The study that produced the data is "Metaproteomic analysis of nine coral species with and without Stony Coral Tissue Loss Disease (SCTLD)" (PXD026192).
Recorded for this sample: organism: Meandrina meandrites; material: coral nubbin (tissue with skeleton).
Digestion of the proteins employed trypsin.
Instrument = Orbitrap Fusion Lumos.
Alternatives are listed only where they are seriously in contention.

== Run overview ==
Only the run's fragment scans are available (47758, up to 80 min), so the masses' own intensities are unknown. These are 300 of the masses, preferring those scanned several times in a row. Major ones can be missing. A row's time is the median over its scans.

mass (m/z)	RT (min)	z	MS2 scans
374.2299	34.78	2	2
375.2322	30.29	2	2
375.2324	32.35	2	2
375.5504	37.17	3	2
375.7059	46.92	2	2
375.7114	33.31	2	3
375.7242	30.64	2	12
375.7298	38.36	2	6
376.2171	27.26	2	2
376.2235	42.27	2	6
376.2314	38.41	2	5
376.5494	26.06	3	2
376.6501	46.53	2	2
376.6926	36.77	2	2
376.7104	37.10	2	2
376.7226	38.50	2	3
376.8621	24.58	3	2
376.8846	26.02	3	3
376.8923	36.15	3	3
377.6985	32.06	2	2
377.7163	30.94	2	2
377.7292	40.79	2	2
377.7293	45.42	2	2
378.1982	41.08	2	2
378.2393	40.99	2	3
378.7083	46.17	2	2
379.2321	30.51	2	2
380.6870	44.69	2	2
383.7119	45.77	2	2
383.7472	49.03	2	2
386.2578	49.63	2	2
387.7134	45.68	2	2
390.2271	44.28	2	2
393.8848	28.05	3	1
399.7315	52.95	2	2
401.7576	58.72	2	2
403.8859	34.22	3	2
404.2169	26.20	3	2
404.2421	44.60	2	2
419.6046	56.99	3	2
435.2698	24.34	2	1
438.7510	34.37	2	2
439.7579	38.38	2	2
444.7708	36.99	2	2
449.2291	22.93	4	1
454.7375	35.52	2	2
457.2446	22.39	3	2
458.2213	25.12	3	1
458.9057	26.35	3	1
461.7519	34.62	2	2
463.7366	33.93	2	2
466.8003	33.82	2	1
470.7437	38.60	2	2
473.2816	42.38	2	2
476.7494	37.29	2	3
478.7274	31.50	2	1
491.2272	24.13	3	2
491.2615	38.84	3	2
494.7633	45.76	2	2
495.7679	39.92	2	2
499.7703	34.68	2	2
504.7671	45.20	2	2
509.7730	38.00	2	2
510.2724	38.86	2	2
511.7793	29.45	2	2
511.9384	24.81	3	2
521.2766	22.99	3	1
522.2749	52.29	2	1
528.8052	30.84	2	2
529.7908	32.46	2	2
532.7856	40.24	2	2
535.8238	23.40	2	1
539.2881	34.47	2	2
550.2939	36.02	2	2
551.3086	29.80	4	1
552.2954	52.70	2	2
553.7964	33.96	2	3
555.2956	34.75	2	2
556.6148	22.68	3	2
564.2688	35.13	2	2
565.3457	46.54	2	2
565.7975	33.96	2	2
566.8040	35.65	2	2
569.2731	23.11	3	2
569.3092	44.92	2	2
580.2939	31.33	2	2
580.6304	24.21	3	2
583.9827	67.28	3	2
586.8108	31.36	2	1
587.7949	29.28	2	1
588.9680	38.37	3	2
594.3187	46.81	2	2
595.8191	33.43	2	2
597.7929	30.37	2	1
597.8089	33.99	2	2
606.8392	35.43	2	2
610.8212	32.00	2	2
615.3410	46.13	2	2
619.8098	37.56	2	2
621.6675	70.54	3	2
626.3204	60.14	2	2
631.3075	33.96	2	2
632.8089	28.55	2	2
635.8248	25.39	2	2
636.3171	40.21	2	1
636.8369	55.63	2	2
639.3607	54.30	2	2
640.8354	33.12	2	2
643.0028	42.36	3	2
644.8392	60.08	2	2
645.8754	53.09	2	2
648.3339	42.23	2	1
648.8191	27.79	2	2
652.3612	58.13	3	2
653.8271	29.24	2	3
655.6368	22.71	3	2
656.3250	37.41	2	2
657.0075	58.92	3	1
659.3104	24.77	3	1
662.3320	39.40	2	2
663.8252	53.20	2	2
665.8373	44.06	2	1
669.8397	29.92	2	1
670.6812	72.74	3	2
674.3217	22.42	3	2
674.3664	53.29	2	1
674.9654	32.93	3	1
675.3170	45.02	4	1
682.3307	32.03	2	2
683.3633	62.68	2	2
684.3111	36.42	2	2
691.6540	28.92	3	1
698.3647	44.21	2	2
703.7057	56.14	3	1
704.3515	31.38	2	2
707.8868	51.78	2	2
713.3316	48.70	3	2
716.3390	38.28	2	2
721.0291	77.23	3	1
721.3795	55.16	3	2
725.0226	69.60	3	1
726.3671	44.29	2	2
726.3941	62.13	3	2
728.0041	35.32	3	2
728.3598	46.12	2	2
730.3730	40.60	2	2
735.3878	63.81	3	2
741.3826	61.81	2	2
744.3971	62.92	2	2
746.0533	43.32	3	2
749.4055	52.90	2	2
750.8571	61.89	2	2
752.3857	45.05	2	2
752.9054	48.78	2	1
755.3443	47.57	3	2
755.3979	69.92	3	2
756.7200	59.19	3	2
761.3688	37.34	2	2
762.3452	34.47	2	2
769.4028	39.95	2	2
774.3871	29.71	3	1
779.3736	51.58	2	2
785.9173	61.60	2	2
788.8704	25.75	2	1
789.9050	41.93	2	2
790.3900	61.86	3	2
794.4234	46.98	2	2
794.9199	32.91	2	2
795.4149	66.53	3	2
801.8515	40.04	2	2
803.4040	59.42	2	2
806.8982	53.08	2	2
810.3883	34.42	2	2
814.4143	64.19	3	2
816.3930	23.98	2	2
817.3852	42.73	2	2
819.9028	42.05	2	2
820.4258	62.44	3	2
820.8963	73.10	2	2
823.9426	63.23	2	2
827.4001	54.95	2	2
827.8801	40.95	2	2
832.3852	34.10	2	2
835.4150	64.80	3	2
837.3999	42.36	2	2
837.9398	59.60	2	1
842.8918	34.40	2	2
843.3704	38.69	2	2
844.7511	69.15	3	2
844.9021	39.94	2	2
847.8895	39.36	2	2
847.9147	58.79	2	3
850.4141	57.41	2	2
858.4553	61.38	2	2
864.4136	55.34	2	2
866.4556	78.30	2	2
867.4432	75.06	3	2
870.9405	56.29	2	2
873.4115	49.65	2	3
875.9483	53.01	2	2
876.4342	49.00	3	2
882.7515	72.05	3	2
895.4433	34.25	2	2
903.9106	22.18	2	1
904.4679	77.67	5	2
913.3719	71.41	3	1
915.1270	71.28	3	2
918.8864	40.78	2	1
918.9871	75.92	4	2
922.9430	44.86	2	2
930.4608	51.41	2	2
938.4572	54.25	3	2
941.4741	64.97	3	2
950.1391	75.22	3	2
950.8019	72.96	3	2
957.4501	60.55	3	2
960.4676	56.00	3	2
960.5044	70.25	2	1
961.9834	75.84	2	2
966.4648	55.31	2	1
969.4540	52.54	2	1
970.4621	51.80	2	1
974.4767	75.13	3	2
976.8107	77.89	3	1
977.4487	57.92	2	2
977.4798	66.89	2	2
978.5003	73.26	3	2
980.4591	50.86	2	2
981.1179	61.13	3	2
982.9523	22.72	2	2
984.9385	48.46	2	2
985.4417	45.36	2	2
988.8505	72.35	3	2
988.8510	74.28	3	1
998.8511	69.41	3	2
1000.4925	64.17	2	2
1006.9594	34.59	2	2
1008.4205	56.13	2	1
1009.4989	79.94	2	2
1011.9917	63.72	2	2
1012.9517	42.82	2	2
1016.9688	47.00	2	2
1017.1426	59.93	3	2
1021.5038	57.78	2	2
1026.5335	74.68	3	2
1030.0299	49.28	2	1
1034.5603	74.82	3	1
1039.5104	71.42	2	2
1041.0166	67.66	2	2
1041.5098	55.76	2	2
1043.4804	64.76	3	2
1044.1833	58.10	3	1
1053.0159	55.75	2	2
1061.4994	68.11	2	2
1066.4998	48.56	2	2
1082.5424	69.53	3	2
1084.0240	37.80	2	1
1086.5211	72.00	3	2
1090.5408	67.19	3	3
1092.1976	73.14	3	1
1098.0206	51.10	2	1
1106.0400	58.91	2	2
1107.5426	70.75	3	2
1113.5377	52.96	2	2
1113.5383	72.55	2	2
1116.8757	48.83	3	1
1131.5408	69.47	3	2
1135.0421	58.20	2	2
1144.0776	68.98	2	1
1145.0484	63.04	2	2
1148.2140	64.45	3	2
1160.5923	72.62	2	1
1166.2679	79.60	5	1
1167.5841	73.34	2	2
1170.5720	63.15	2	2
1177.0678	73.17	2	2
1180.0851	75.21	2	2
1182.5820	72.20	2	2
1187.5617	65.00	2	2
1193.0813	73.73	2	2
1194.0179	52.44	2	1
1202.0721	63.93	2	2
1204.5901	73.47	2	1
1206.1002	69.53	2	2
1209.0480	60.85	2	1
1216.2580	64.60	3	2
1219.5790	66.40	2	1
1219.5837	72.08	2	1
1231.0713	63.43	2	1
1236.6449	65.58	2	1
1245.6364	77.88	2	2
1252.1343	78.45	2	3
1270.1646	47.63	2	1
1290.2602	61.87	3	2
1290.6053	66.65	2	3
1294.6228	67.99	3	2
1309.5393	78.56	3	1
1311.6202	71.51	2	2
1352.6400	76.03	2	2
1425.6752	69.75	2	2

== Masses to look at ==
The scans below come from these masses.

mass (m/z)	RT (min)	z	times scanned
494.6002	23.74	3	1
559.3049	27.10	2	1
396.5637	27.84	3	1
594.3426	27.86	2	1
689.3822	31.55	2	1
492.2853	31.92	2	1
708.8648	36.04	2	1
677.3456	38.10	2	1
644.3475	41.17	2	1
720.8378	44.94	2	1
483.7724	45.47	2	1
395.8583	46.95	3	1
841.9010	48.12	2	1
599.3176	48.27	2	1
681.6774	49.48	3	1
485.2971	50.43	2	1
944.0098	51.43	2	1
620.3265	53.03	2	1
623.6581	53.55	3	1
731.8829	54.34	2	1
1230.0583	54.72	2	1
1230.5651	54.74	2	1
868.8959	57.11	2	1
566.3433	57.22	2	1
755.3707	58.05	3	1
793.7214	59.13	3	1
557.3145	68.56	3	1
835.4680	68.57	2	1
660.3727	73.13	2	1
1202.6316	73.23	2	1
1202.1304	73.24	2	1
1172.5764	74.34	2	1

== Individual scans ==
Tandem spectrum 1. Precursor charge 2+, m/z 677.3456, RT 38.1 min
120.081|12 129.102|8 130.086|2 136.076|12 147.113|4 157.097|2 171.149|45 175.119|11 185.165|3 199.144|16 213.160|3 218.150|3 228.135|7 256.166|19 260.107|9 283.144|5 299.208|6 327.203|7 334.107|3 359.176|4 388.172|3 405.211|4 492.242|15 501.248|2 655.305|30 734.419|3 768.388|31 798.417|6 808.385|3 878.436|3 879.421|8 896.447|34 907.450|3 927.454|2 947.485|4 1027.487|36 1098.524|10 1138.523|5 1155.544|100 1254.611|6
Sequences that fit:
- VVGAMQLYSTER	0.99
Peak identities:
  175.12 y1
  405.21 y3
  492.24 y4
  655.31 y5
  768.39 y6
  896.45 y7
  1027.49 y8
  1098.52 y9
  1155.54 y10
  1254.61 y11
  199.14 b2
  256.17 b3
  327.20 b4
  878.44 y7-H2O
  879.42 y7-NH3
  1138.52 y10-NH3
  171.15 a2
  299.21 a4
  129.10 int. VG-CO
  157.10 int. VG
  228.14 int. VGA
  260.11 int. MQ
  359.18 int. VGAM
  136.08 immonium Y

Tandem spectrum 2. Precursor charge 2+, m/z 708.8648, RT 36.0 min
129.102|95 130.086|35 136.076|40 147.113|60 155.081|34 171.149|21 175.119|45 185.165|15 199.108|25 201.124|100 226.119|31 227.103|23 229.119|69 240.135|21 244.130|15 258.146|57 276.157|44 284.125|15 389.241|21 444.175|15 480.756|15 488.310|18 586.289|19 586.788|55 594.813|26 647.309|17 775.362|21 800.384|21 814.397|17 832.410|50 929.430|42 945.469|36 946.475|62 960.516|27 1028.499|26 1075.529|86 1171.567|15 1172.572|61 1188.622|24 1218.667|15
Sequences that fit:
- DLLDKNDDVIEK	0.99
Peak identities:
  147.11 y1
  276.16 y2
  389.24 y3
  488.31 y4
  832.41 y7
  960.52 y8
  480.76 y8++
  1075.53 y9
  1188.62 y10
  594.81 y10++
  229.12 b2
  814.40 b7
  929.43 b8
  1028.50 b9
  129.10 y1-H2O
  130.09 y1-NH3
  258.15 y2-H2O
  586.29 y10-NH3++
  201.12 a2
  244.13 int. DK
  444.18 int. NDDV

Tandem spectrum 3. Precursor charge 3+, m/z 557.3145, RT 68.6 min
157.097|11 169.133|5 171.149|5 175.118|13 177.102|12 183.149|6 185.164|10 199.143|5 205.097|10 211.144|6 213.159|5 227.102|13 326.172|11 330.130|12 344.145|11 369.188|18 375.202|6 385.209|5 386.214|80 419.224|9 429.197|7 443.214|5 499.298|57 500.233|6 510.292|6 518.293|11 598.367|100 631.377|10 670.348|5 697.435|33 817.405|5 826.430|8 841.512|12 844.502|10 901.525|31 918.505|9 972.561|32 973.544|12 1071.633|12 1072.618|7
Sequences that fit:
- GVIDDVVAGFVVLPNR	0.99
Peak identities:
  175.12 y1
  386.21 y3
  499.30 y4
  598.37 y5
  697.44 y6
  844.50 y7
  901.53 y8
  972.56 y9
  1071.63 y10
  157.10 b2
  385.21 b4
  500.23 b5
  826.43 b9
  369.19 y3-NH3
  171.15 int. VV-CO
  177.10 int. GF-CO
  183.15 int. LP-CO
  185.16 int. VI-CO
  199.14 int. VV
  205.10 int. GF
  211.14 int. LP
  213.16 int. VI
  330.13 int. DDV
  344.15 int. IDD
  375.20 int. VAGF
  429.20 int. DDVV
  443.21 int. VIDD

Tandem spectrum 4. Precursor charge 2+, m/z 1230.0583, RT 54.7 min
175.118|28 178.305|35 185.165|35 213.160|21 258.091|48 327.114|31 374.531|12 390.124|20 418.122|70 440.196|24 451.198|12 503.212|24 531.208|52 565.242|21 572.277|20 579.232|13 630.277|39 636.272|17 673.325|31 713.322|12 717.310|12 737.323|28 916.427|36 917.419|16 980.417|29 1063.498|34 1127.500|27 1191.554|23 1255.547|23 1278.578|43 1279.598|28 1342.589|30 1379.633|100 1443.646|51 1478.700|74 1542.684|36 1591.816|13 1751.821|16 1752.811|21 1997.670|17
Sequences that fit:
- LVSSPC[+57.0215]C[+57.0215]IVTSQFGWTANM[+15.9949]ER	0.99
Peak identities:
  175.12 y1
  451.20 y3
  565.24 y4
  636.27 y5
  737.32 y6
  980.42 y8
  1127.50 y9
  1255.55 y10
  1342.59 y11
  1443.65 y12
  1542.68 y13
  213.16 b2
  917.42 b8
  572.28 y5-CH4SO
  673.33 y6-CH4SO
  916.43 y8-CH4SO
  1063.50 y9-CH4SO
  1191.55 y10-CH4SO
  1278.58 y11-CH4SO
  1379.63 y12-CH4SO
  713.32 y12-H2O++
  1478.70 y13-CH4SO
  1751.82 y15-CH4SO
  185.17 a2
  418.12 int. PC[+57.0215]C[+57.0215]
  531.21 int. PC[+57.0215]C[+57.0215]I
  630.28 int. PC[+57.0215]C[+57.0215]IV
  1752.81 y15-CH4SO isotope

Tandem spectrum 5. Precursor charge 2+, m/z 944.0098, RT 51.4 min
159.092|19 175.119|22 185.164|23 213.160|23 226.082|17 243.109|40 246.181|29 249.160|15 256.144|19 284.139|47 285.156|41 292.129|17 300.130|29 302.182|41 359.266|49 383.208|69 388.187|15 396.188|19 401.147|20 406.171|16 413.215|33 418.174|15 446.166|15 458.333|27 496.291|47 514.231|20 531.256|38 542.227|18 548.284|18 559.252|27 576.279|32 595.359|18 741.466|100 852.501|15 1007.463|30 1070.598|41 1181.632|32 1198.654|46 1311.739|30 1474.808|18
Sequences that fit:
- LGNQYIQSNQPWVLVK	0.99
Peak identities:
  246.18 y2
  359.27 y3
  458.33 y4
  741.47 y6
  1070.60 y9
  1198.65 y10
  1311.74 y11
  1474.81 y12
  285.16 b3
  413.22 b4
  576.28 b5
  852.50 y7-NH3
  1181.63 y10-NH3
  396.19 b4-NH3
  559.25 b5-NH3
  548.28 a5
  185.16 int. VL-CO
  213.16 int. VL
  243.11 int. NQ
  256.14 int. PW-CO
  284.14 int. PW
  292.13 int. QY
  300.13 int. GNQ
  383.21 int. PWV
  406.17 int. NQY
  496.29 int. PWVL
  595.36 int. PWVLV
  159.09 immonium W

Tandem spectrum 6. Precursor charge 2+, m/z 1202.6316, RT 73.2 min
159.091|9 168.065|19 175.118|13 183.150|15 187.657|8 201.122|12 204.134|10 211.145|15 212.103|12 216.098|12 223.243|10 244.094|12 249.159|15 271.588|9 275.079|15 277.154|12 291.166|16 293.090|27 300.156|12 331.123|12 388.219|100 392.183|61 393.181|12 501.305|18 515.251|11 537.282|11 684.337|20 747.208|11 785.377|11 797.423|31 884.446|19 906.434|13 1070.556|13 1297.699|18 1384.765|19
Sequences that fit:
- IYDLSQDALSPLYYFLLPSGK picked at isotope +1	0.90
Peak identities:
  204.13 y2
  291.17 y3
  388.22 y4
  501.31 y5
  1297.70 y11
  1384.77 y12
  277.15 b2
  392.18 b3
  906.43 b8
  1070.56 y9-NH3
  249.16 a2
  183.15 int. PL-CO
  201.12 int. LS
  211.15 int. PL
  216.10 int. SQ
  244.09 int. QD
  300.16 int. DAL
  331.12 int. SQD
  684.34 int. PLYYF
  797.42 int. PLYYFL

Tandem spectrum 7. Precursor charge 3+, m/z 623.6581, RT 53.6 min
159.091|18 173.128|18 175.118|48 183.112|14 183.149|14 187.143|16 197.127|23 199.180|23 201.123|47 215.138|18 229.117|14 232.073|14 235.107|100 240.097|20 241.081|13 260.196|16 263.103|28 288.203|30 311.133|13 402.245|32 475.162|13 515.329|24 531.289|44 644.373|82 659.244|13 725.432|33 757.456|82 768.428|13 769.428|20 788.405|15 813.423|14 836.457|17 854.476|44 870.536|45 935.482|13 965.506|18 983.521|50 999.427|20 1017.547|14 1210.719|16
Sequences that fit:
- AC[+57.0215]ENPSPGSVILLENLR	0.99
Peak identities:
  175.12 y1
  288.20 y2
  402.25 y3
  531.29 y4
  644.37 y5
  757.46 y6
  870.54 y7
  1210.72 y11
  232.07 b2
  475.16 b4
  659.24 b6
  999.43 b10

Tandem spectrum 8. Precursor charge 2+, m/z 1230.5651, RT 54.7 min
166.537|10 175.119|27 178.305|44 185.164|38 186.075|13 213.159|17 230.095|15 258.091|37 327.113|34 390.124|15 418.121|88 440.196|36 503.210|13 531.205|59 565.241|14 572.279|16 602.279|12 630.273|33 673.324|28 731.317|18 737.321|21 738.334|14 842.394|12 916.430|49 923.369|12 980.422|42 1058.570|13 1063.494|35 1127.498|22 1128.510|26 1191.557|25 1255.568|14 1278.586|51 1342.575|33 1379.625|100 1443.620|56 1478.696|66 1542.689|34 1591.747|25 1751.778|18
Sequences that fit:
- LVSSPC[+57.0215]C[+57.0215]IVTSQFGWTANM[+15.9949]ER picked at isotope +1	0.99
Peak identities:
  175.12 y1
  565.24 y4
  737.32 y6
  980.42 y8
  1127.50 y9
  1255.57 y10
  1342.58 y11
  1443.62 y12
  1542.69 y13
  213.16 b2
  572.28 y5-CH4SO
  673.32 y6-CH4SO
  916.43 y8-CH4SO
  1063.49 y9-CH4SO
  1191.56 y10-CH4SO
  1278.59 y11-CH4SO
  1379.63 y12-CH4SO
  1478.70 y13-CH4SO
  185.16 a2
  418.12 int. PC[+57.0215]C[+57.0215]
  531.21 int. PC[+57.0215]C[+57.0215]I
  630.27 int. PC[+57.0215]C[+57.0215]IV
  731.32 int. PC[+57.0215]C[+57.0215]IVT
  1128.51 y9 isotope

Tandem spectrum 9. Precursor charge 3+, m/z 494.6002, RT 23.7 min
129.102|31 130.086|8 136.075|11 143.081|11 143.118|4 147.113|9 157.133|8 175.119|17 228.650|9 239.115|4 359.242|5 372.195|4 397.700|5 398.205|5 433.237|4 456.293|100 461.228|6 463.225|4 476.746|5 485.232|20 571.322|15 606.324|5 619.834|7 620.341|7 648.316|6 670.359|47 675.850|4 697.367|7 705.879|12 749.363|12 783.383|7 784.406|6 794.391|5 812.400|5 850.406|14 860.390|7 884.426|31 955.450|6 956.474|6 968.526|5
Sequences that fit:
- AATNRPNSVDPALR	0.99
Peak identities:
  175.12 y1
  359.24 y3
  456.29 y4
  228.65 y4++
  571.32 y5
  968.53 y9
  619.83 y11++
  670.36 y12++
  705.88 y13++
  143.08 b2
  812.40 b8
  697.37 y13-NH3++
  794.39 b8-H2O
  397.70 b8-H2O++
  784.41 a8
  398.21 int. PNSV
  620.34 y11++ isotope

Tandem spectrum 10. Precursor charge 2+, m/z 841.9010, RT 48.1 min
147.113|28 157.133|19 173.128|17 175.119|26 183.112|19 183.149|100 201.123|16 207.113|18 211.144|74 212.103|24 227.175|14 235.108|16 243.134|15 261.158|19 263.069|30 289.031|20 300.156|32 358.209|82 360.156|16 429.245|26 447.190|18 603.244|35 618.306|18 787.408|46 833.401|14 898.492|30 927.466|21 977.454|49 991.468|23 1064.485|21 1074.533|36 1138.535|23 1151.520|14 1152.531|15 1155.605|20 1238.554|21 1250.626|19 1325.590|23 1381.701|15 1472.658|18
Sequences that fit:
- PLFSSSSPFDQDVEK	0.99
Peak identities:
  147.11 y1
  618.31 y5
  977.45 y8
  1064.49 y9
  1151.52 y10
  1238.55 y11
  1325.59 y12
  1472.66 y13
  211.14 b2
  358.21 b3
  183.15 a2
  207.11 int. FS-CO
  235.11 int. FS
  261.16 int. LF
  360.16 int. PFD
  447.19 int. SPFD
  603.24 int. PFDQD
  1152.53 y10 isotope

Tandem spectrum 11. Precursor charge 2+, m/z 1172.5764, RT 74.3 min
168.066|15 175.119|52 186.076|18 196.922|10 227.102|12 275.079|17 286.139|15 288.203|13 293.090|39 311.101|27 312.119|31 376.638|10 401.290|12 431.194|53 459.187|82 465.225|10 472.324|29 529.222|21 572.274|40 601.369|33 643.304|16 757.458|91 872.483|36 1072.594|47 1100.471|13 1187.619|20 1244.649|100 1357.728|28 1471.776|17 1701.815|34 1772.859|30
Sequences that fit:
- [-17.0265]-QEAFLADDNLGDSLDGVEALIR	0.90
Peak identities:
  175.12 y1
  288.20 y2
  401.29 y3
  472.32 y4
  601.37 y5
  757.46 y7
  872.48 y8
  1072.59 y10
  1187.62 y11
  1244.65 y12
  1357.73 y13
  1471.78 y14
  1701.82 y16
  1772.86 y17
  312.12 b3
  459.19 b4
  572.27 b5
  643.30 b6
  1100.47 b10
  431.19 a4
  286.14 int. LGD

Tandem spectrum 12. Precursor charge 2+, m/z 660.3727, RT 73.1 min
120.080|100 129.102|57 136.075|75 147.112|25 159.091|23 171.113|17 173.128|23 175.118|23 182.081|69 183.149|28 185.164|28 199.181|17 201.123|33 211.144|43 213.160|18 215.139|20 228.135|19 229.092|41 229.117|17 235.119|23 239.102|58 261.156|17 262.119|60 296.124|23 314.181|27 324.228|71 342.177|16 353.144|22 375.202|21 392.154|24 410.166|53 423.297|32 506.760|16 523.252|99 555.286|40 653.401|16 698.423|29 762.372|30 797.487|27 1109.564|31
Sequences that fit:
- FNLPLLVLGGGGY	0.50
- FNIPLLVLGGGGY	0.50
Peak identities under the best match:
  182.08 y1
  239.10 y2
  296.12 y3
  353.14 y4
  410.17 y5
  523.25 y6
  262.12 b2
  375.20 b3
  698.42 b6
  797.49 b7
  171.11 int. LG
  183.15 int. LP-CO
  185.16 int. LV-CO
  211.14 int. LP
  213.16 int. LV
  228.14 int. NL
  229.09 int. GGGG
  324.23 int. LPL
  423.30 int. PLLV
  120.08 immonium F
  136.08 immonium Y

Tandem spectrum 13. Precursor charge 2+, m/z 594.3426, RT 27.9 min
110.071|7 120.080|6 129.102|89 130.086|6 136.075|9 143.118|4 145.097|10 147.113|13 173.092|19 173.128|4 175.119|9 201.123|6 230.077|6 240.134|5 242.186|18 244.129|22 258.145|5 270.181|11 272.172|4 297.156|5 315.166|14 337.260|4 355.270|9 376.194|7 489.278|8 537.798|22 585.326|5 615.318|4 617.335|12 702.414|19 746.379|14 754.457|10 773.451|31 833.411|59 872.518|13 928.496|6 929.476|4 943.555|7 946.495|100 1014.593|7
Sequences that fit:
- LKLSEQLSGGR	0.99
Peak identities:
  175.12 y1
  376.19 y4
  489.28 y5
  617.34 y6
  746.38 y7
  833.41 y8
  946.50 y9
  537.80 y10++
  242.19 b2
  355.27 b3
  929.48 y9-NH3
  337.26 b3-H2O
  173.13 int. LS-CO
  201.12 int. LS
  240.13 int. LSG-H2O
  258.15 int. LSG
  315.17 int. LSGG

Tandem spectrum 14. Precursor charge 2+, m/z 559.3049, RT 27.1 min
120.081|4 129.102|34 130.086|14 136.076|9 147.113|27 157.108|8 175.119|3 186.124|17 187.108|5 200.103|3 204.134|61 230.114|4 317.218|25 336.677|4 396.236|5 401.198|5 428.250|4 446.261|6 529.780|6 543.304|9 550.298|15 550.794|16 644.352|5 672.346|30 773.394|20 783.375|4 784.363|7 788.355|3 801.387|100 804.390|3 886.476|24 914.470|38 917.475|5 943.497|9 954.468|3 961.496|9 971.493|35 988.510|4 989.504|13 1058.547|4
Sequences that fit: not identified

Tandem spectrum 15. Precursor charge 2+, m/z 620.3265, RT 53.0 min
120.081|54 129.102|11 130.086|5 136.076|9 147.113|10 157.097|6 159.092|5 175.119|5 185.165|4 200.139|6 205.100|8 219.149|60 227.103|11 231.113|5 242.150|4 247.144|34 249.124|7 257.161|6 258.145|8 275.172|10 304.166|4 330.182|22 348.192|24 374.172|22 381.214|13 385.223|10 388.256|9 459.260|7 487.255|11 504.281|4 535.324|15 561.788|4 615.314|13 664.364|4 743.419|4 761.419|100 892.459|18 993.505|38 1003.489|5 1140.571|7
Sequences that fit:
- VFTMPEFLQK	0.99
Peak identities:
  147.11 y1
  275.17 y2
  388.26 y3
  535.32 y4
  664.36 y5
  761.42 y6
  381.21 y6++
  892.46 y7
  993.51 y8
  1140.57 y9
  247.14 b2
  348.19 b3
  129.10 y1-H2O
  130.09 y1-NH3
  257.16 y2-H2O
  258.15 y2-NH3
  561.79 y9-H2O++
  330.18 b3-H2O
  219.15 a2
  227.10 int. PE
  231.11 int. FT-H2O
  242.15 int. LQ
  249.12 int. FT
  374.17 int. PEF
  487.26 int. PEFL
  615.31 int. PEFLQ
  120.08 immonium F

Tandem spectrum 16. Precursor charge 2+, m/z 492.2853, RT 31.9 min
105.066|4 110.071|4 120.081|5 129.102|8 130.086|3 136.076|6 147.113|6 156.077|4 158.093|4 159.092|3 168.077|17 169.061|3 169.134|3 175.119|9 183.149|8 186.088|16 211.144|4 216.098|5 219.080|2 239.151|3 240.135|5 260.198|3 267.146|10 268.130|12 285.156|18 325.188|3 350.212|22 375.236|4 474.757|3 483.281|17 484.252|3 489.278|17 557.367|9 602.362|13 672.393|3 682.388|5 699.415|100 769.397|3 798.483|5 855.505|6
Sequences that fit:
- QGVPLNSLR	0.99
Peak identities:
  175.12 y1
  375.24 y3
  489.28 y4
  602.36 y5
  699.42 y6
  350.21 y6++
  798.48 y7
  855.51 y8
  186.09 b2
  285.16 b3
  682.39 y6-NH3
  168.08 b2-H2O
  169.06 b2-NH3
  267.15 b3-H2O
  268.13 b3-NH3
  158.09 a2
  483.28 parent-H2O++
  183.15 int. PL-CO
  211.14 int. PL
  325.19 int. PLN

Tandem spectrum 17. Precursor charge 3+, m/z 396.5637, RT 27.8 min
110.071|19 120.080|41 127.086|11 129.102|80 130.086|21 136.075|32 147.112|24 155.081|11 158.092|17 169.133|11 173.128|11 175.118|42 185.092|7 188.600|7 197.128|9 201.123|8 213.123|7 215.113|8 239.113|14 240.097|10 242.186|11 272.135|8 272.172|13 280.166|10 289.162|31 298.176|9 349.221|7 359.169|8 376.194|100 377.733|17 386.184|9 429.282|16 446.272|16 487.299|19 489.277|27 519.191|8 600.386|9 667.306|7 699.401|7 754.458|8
Same neutral mass as scan 13, in a different charge state and at about the same time. Recurring here: scan 13's b2, y1, y4 and y5.
Sequences that fit:
- LKLSEQLSGGR	0.98
Peak identities:
  175.12 y1
  289.16 y3
  376.19 y4
  188.60 y4++
  489.28 y5
  242.19 b2
  699.40 b6
  158.09 y1-NH3
  215.11 y2-NH3
  272.14 y3-NH3
  359.17 y4-NH3
  169.13 b3-H2O++

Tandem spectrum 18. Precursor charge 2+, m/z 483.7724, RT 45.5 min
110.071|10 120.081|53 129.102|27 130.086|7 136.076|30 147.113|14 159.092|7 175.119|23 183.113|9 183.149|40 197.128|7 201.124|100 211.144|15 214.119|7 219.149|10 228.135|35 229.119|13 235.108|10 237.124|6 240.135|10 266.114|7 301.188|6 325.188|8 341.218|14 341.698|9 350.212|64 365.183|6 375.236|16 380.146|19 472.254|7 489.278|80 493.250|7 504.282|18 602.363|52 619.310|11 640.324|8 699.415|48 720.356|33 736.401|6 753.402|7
Relative to scan 16, the neutral mass is about 17.03 Da lighter. Shared peaks include that scan's y1, y3, y4, y5, y6 and y6++.
Sequences that fit:
- [-17.0265]-QGVPLNSLR	0.99
Peak identities:
  175.12 y1
  375.24 y3
  489.28 y4
  602.36 y5
  699.42 y6
  350.21 y6++
  365.18 b4
  472.25 y4-NH3
  341.70 y6-NH3++
  240.14 a3
  325.19 int. PLN

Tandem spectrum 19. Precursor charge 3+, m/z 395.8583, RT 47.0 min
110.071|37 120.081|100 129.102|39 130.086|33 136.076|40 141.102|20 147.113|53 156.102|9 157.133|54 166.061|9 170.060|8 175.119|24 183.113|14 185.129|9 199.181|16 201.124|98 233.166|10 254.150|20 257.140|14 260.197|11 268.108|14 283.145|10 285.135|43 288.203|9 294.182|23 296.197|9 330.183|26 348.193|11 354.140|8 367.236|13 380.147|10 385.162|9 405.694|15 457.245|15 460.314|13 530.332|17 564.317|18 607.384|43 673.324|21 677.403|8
Sequences that fit:
- DLFHTDYFK	0.99
Peak identities:
  147.11 y1
  294.18 y2
  457.25 y3
  673.32 y5
  405.69 y6++
  129.10 y1-H2O
  130.09 y1-NH3
  201.12 a2
  348.19 a3
  257.14 int. FH-CO
  285.14 int. FH
  354.14 int. HTD
  380.15 int. TDY
  110.07 immonium H
  120.08 immonium F
  136.08 immonium Y

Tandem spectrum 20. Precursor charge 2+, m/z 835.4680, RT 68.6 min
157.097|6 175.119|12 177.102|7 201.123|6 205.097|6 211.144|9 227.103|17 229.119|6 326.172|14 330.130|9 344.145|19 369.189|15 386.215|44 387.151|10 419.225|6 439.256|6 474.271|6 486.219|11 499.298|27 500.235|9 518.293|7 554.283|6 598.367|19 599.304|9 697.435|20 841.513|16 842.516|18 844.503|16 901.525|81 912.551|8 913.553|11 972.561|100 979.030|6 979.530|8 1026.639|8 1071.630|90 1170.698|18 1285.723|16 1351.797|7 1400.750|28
Same neutral mass as scan 3, at another charge and at about the same time. Shared peaks include scan 3's y3, y4, y5, y6, y7, y8, y9 and y10.
Sequences that fit:
- GVIDDVVAGFVVLPNR	0.99
Peak identities:
  175.12 y1
  386.22 y3
  499.30 y4
  598.37 y5
  697.44 y6
  844.50 y7
  901.53 y8
  972.56 y9
  1071.63 y10
  1170.70 y11
  1285.72 y12
  1400.75 y13
  157.10 b2
  500.24 b5
  599.30 b6
  369.19 y3-NH3
  177.10 int. GF-CO
  201.12 int. ID-CO
  205.10 int. GF
  211.14 int. LP
  229.12 int. ID
  330.13 int. DDV
  344.15 int. IDD

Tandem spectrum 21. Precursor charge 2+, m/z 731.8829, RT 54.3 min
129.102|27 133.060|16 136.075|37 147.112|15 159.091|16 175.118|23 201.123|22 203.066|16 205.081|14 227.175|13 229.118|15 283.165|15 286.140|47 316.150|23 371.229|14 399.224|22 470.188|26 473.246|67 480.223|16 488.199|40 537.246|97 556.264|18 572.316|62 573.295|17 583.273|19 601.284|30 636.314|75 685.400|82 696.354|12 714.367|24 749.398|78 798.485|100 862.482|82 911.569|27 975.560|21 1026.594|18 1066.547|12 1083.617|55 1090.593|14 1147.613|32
Sequences that fit:
- SDIGDILLVGGM[+15.9949]TR	0.99
Peak identities:
  175.12 y1
  480.22 y4
  537.25 y5
  636.31 y6
  749.40 y7
  862.48 y8
  975.56 y9
  1090.59 y10
  1147.61 y11
  203.07 b2
  316.15 b3
  488.20 b5
  601.28 b6
  714.37 b7
  473.25 y5-CH4SO
  572.32 y6-CH4SO
  685.40 y7-CH4SO
  798.49 y8-CH4SO
  911.57 y9-CH4SO
  1026.59 y10-CH4SO
  1083.62 y11-CH4SO
  470.19 b5-H2O
  583.27 b6-H2O
  696.35 b7-H2O
  201.12 int. DI-CO
  227.18 int. IL
  229.12 int. DI
  286.14 int. DIG
  399.22 int. IGDI

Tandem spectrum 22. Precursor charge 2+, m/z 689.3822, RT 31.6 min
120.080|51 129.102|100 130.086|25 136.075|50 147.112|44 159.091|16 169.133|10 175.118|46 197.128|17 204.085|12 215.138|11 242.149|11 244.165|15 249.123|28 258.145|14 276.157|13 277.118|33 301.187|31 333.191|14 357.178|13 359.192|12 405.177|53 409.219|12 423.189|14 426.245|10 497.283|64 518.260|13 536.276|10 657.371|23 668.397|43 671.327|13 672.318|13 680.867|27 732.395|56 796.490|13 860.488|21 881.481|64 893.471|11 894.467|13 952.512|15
Sequences that fit:
- FEQLKPVIM[+15.9949]EK	0.90
Peak identities:
  147.11 y1
  276.16 y2
  423.19 y3
  536.28 y4
  732.40 y6
  860.49 y7
  277.12 b2
  405.18 b3
  518.26 b4
  129.10 y1-H2O
  130.09 y1-NH3
  258.15 y2-H2O
  359.19 y3-CH4SO
  668.40 y6-CH4SO
  796.49 y7-CH4SO
  249.12 a2
  680.87 parent-NH3++
  120.08 immonium F

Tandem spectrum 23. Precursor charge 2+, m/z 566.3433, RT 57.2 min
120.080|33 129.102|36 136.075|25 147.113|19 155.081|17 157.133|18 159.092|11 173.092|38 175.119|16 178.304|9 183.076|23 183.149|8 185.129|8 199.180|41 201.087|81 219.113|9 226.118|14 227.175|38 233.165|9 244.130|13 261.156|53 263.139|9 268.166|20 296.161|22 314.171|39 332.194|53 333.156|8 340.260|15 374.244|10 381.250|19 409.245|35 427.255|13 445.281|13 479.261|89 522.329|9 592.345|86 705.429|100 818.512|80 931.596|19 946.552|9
Sequences that fit:
- EAIILIFANK	0.99
Peak identities:
  147.11 y1
  261.16 y2
  332.19 y3
  479.26 y4
  592.35 y5
  705.43 y6
  818.51 y7
  931.60 y8
  201.09 b2
  314.17 b3
  427.26 b4
  129.10 y1-H2O
  244.13 y2-NH3
  183.08 b2-H2O
  296.16 b3-H2O
  409.25 b4-H2O
  522.33 b5-H2O
  173.09 a2
  157.13 int. AI-CO
  185.13 int. AI
  199.18 int. II-CO
  219.11 int. FA
  227.18 int. II
  333.16 int. FAN
  340.26 int. IIL
  374.24 int. LIF
  445.28 int. LIFA
  120.08 immonium F

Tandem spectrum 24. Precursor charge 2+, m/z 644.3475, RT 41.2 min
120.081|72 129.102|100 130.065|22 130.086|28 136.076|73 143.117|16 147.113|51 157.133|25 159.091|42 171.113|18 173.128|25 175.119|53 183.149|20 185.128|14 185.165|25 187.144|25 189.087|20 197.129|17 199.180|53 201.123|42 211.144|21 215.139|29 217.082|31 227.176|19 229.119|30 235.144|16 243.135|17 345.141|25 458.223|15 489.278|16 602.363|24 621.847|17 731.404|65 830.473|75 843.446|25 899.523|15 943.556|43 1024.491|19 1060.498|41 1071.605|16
Sequences that fit:
- SEQLVEINSLR	0.99
Peak identities:
  175.12 y1
  489.28 y4
  602.36 y5
  731.40 y6
  830.47 y7
  943.56 y8
  1071.61 y9
  217.08 b2
  345.14 b3
  458.22 b4
  189.09 a2

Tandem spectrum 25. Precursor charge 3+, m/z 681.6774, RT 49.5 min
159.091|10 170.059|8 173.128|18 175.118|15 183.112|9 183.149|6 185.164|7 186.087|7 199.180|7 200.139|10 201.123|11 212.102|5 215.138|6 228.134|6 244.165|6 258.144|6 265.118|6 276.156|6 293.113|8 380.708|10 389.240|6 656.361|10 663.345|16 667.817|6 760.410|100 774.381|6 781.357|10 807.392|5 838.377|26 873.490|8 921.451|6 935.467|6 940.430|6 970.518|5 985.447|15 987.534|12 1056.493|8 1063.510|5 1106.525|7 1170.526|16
Sequences that fit:
- KGM[+15.9949]EGYVGFANLPNQVFR	0.90
Peak identities:
  175.12 y1
  663.35 y5
  760.41 y6
  380.71 y6++
  873.49 y7
  987.53 y8
  781.36 b7
  838.38 b8
  985.45 b9
  1056.49 b10
  1170.53 b11
  970.52 y8-NH3
  774.38 b8-CH4SO
  921.45 b9-CH4SO
  1106.53 b11-CH4SO
  186.09 int. AN
  200.14 int. NL-CO
  212.10 int. PN
  228.13 int. NL

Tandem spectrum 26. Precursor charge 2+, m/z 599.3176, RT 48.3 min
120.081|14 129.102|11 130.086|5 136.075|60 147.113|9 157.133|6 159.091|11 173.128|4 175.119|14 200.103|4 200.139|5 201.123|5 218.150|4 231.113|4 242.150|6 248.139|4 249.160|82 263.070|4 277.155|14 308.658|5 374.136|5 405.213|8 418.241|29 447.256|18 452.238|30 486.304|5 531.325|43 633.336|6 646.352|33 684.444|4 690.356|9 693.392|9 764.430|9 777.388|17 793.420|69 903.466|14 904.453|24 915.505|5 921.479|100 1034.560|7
Sequences that fit:
- YIQFDLGSVR	0.99
Peak identities:
  175.12 y1
  418.24 y4
  531.33 y5
  646.35 y6
  793.42 y7
  921.48 y8
  1034.56 y9
  277.16 b2
  405.21 b3
  903.47 y8-H2O
  904.45 y8-NH3
  452.24 y8-H2O++
  249.16 a2
  242.15 int. IQ
  120.08 immonium F
  136.08 immonium Y

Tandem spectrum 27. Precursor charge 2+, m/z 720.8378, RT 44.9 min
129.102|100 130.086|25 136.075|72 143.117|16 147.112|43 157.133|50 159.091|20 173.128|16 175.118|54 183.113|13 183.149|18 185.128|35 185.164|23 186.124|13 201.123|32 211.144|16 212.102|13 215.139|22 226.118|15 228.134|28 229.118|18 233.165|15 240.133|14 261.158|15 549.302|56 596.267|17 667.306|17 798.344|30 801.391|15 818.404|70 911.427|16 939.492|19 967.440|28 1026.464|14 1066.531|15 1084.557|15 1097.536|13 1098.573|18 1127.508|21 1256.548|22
Sequences that fit:
- AIETDIMAYEER	0.99
Peak identities:
  175.12 y1
  596.27 y4
  667.31 y5
  798.34 y6
  911.43 y7
  1026.46 y8
  1127.51 y9
  1256.55 y10
  185.13 b2
  157.13 a2
  136.08 immonium Y

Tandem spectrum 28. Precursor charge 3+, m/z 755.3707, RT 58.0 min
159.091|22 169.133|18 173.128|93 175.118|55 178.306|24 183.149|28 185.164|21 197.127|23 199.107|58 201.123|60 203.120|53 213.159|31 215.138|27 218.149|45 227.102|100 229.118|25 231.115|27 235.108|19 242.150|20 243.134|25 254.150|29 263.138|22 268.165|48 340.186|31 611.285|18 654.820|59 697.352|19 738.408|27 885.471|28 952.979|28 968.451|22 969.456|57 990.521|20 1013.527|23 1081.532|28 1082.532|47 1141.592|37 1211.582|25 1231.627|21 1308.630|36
Sequences that fit: unassigned

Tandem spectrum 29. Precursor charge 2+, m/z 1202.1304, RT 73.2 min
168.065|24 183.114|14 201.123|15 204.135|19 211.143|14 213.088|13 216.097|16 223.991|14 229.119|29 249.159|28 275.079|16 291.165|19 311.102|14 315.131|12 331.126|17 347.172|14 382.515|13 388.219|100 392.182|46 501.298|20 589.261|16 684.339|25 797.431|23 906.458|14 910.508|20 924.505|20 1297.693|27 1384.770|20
Sequences that fit:
- IYDLSQDALSPLYYFLLPSGK	0.90
Peak identities:
  204.14 y2
  291.17 y3
  388.22 y4
  501.30 y5
  924.51 y8
  1384.77 y12
  392.18 b3
  249.16 a2
  183.11 int. LS-H2O
  201.12 int. LS
  211.14 int. PL
  216.10 int. SQ
  229.12 int. DL
  315.13 int. QDA
  331.13 int. SQD
  684.34 int. PLYYF

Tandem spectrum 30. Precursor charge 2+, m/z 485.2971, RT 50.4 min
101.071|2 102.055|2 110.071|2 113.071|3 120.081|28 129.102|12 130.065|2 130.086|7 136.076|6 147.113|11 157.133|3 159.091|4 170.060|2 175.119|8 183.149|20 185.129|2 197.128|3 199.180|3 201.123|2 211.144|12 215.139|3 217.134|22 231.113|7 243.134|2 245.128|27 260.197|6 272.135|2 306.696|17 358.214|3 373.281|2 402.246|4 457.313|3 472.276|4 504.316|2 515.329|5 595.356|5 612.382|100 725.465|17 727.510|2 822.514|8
Sequences that fit:
- FPIPLINR	0.99
Peak identities:
  175.12 y1
  402.25 y3
  515.33 y4
  612.38 y5
  306.70 y5++
  725.47 y6
  822.51 y7
  245.13 b2
  358.21 b3
  272.14 y2-NH3
  595.36 y5-NH3
  217.13 a2
  183.15 int. PI-CO
  211.14 int. PI
  120.08 immonium F

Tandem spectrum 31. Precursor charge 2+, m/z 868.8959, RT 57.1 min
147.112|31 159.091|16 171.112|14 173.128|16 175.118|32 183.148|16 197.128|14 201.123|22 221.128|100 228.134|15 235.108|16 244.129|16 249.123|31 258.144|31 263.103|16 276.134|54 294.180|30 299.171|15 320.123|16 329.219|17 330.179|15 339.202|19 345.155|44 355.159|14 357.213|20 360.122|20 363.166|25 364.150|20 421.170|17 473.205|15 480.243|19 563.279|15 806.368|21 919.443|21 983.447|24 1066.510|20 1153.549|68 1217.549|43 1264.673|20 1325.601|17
Sequences that fit:
- TFDGVSFLDQM[+15.9949]ADFK	0.99
Peak identities:
  147.11 y1
  294.18 y2
  480.24 y4
  983.45 y8
  1217.55 y10
  249.12 b2
  364.15 b3
  421.17 b4
  563.28 y5-CH4SO
  806.37 y7-CH4SO
  919.44 y8-CH4SO
  1066.51 y9-CH4SO
  1153.55 y10-CH4SO
  221.13 a2
  244.13 int. GVS
  320.12 int. FDG

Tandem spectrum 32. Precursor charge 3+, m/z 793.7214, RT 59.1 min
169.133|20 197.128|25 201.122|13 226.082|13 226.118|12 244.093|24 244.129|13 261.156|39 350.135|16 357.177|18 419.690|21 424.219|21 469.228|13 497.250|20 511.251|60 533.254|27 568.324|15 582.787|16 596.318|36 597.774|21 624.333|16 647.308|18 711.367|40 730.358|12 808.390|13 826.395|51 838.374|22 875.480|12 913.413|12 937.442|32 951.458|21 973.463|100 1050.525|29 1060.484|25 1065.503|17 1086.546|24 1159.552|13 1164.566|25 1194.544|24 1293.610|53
Sequences that fit:
- VPVYHPDEINEIFDSISYNK	0.99
Peak identities:
  261.16 y2
  424.22 y3
  511.25 y4
  624.33 y5
  711.37 y6
  826.40 y7
  973.46 y8
  1086.55 y9
  197.13 b2
  596.32 b5
  937.44 b8
  469.23 b8++
  1050.53 b9
  1164.57 b10
  582.79 b10++
  1293.61 b11
  647.31 b11++
  244.13 y2-NH3
  169.13 a2
  568.32 a5
  201.12 int. SI
  226.08 int. NE-H2O
  244.09 int. NE
  350.14 int. FDS
  357.18 int. EIN
  497.25 int. PVYH

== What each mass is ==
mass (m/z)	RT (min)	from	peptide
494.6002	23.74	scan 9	AATNRPNSVDPALR
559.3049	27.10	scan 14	unknown
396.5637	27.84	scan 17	LKLSEQLSGGR
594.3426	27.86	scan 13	LKLSEQLSGGR
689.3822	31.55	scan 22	FEQLKPVIM[+15.9949]EK
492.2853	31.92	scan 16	QGVPLNSLR
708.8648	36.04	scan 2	DLLDKNDDVIEK
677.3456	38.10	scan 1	VVGAMQLYSTER
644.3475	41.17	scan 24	SEQLVEINSLR
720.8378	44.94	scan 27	AIETDIMAYEER
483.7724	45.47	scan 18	[-17.0265]-QGVPLNSLR
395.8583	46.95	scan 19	DLFHTDYFK
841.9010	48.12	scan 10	PLFSSSSPFDQDVEK
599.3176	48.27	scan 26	YIQFDLGSVR
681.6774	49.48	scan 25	KGM[+15.9949]EGYVGFANLPNQVFR
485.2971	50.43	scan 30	FPIPLINR
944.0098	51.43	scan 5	LGNQYIQSNQPWVLVK
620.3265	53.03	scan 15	VFTMPEFLQK
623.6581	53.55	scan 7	AC[+57.0215]ENPSPGSVILLENLR
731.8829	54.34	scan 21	SDIGDILLVGGM[+15.9949]TR
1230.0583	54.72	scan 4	LVSSPC[+57.0215]C[+57.0215]IVTSQFGWTANM[+15.9949]ER
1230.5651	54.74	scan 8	LVSSPC[+57.0215]C[+57.0215]IVTSQFGWTANM[+15.9949]ER picked at isotope +1
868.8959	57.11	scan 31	TFDGVSFLDQM[+15.9949]ADFK
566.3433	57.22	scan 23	EAIILIFANK
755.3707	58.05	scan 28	unknown
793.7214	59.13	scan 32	VPVYHPDEINEIFDSISYNK
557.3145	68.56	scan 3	GVIDDVVAGFVVLPNR
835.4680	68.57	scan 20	GVIDDVVAGFVVLPNR
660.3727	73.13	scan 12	FNLPLLVLGGGGY (I or L uncertain)
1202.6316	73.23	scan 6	IYDLSQDALSPLYYFLLPSGK picked at isotope +1
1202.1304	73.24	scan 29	IYDLSQDALSPLYYFLLPSGK
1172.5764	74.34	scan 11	[-17.0265]-QEAFLADDNLGDSLDGVEALIR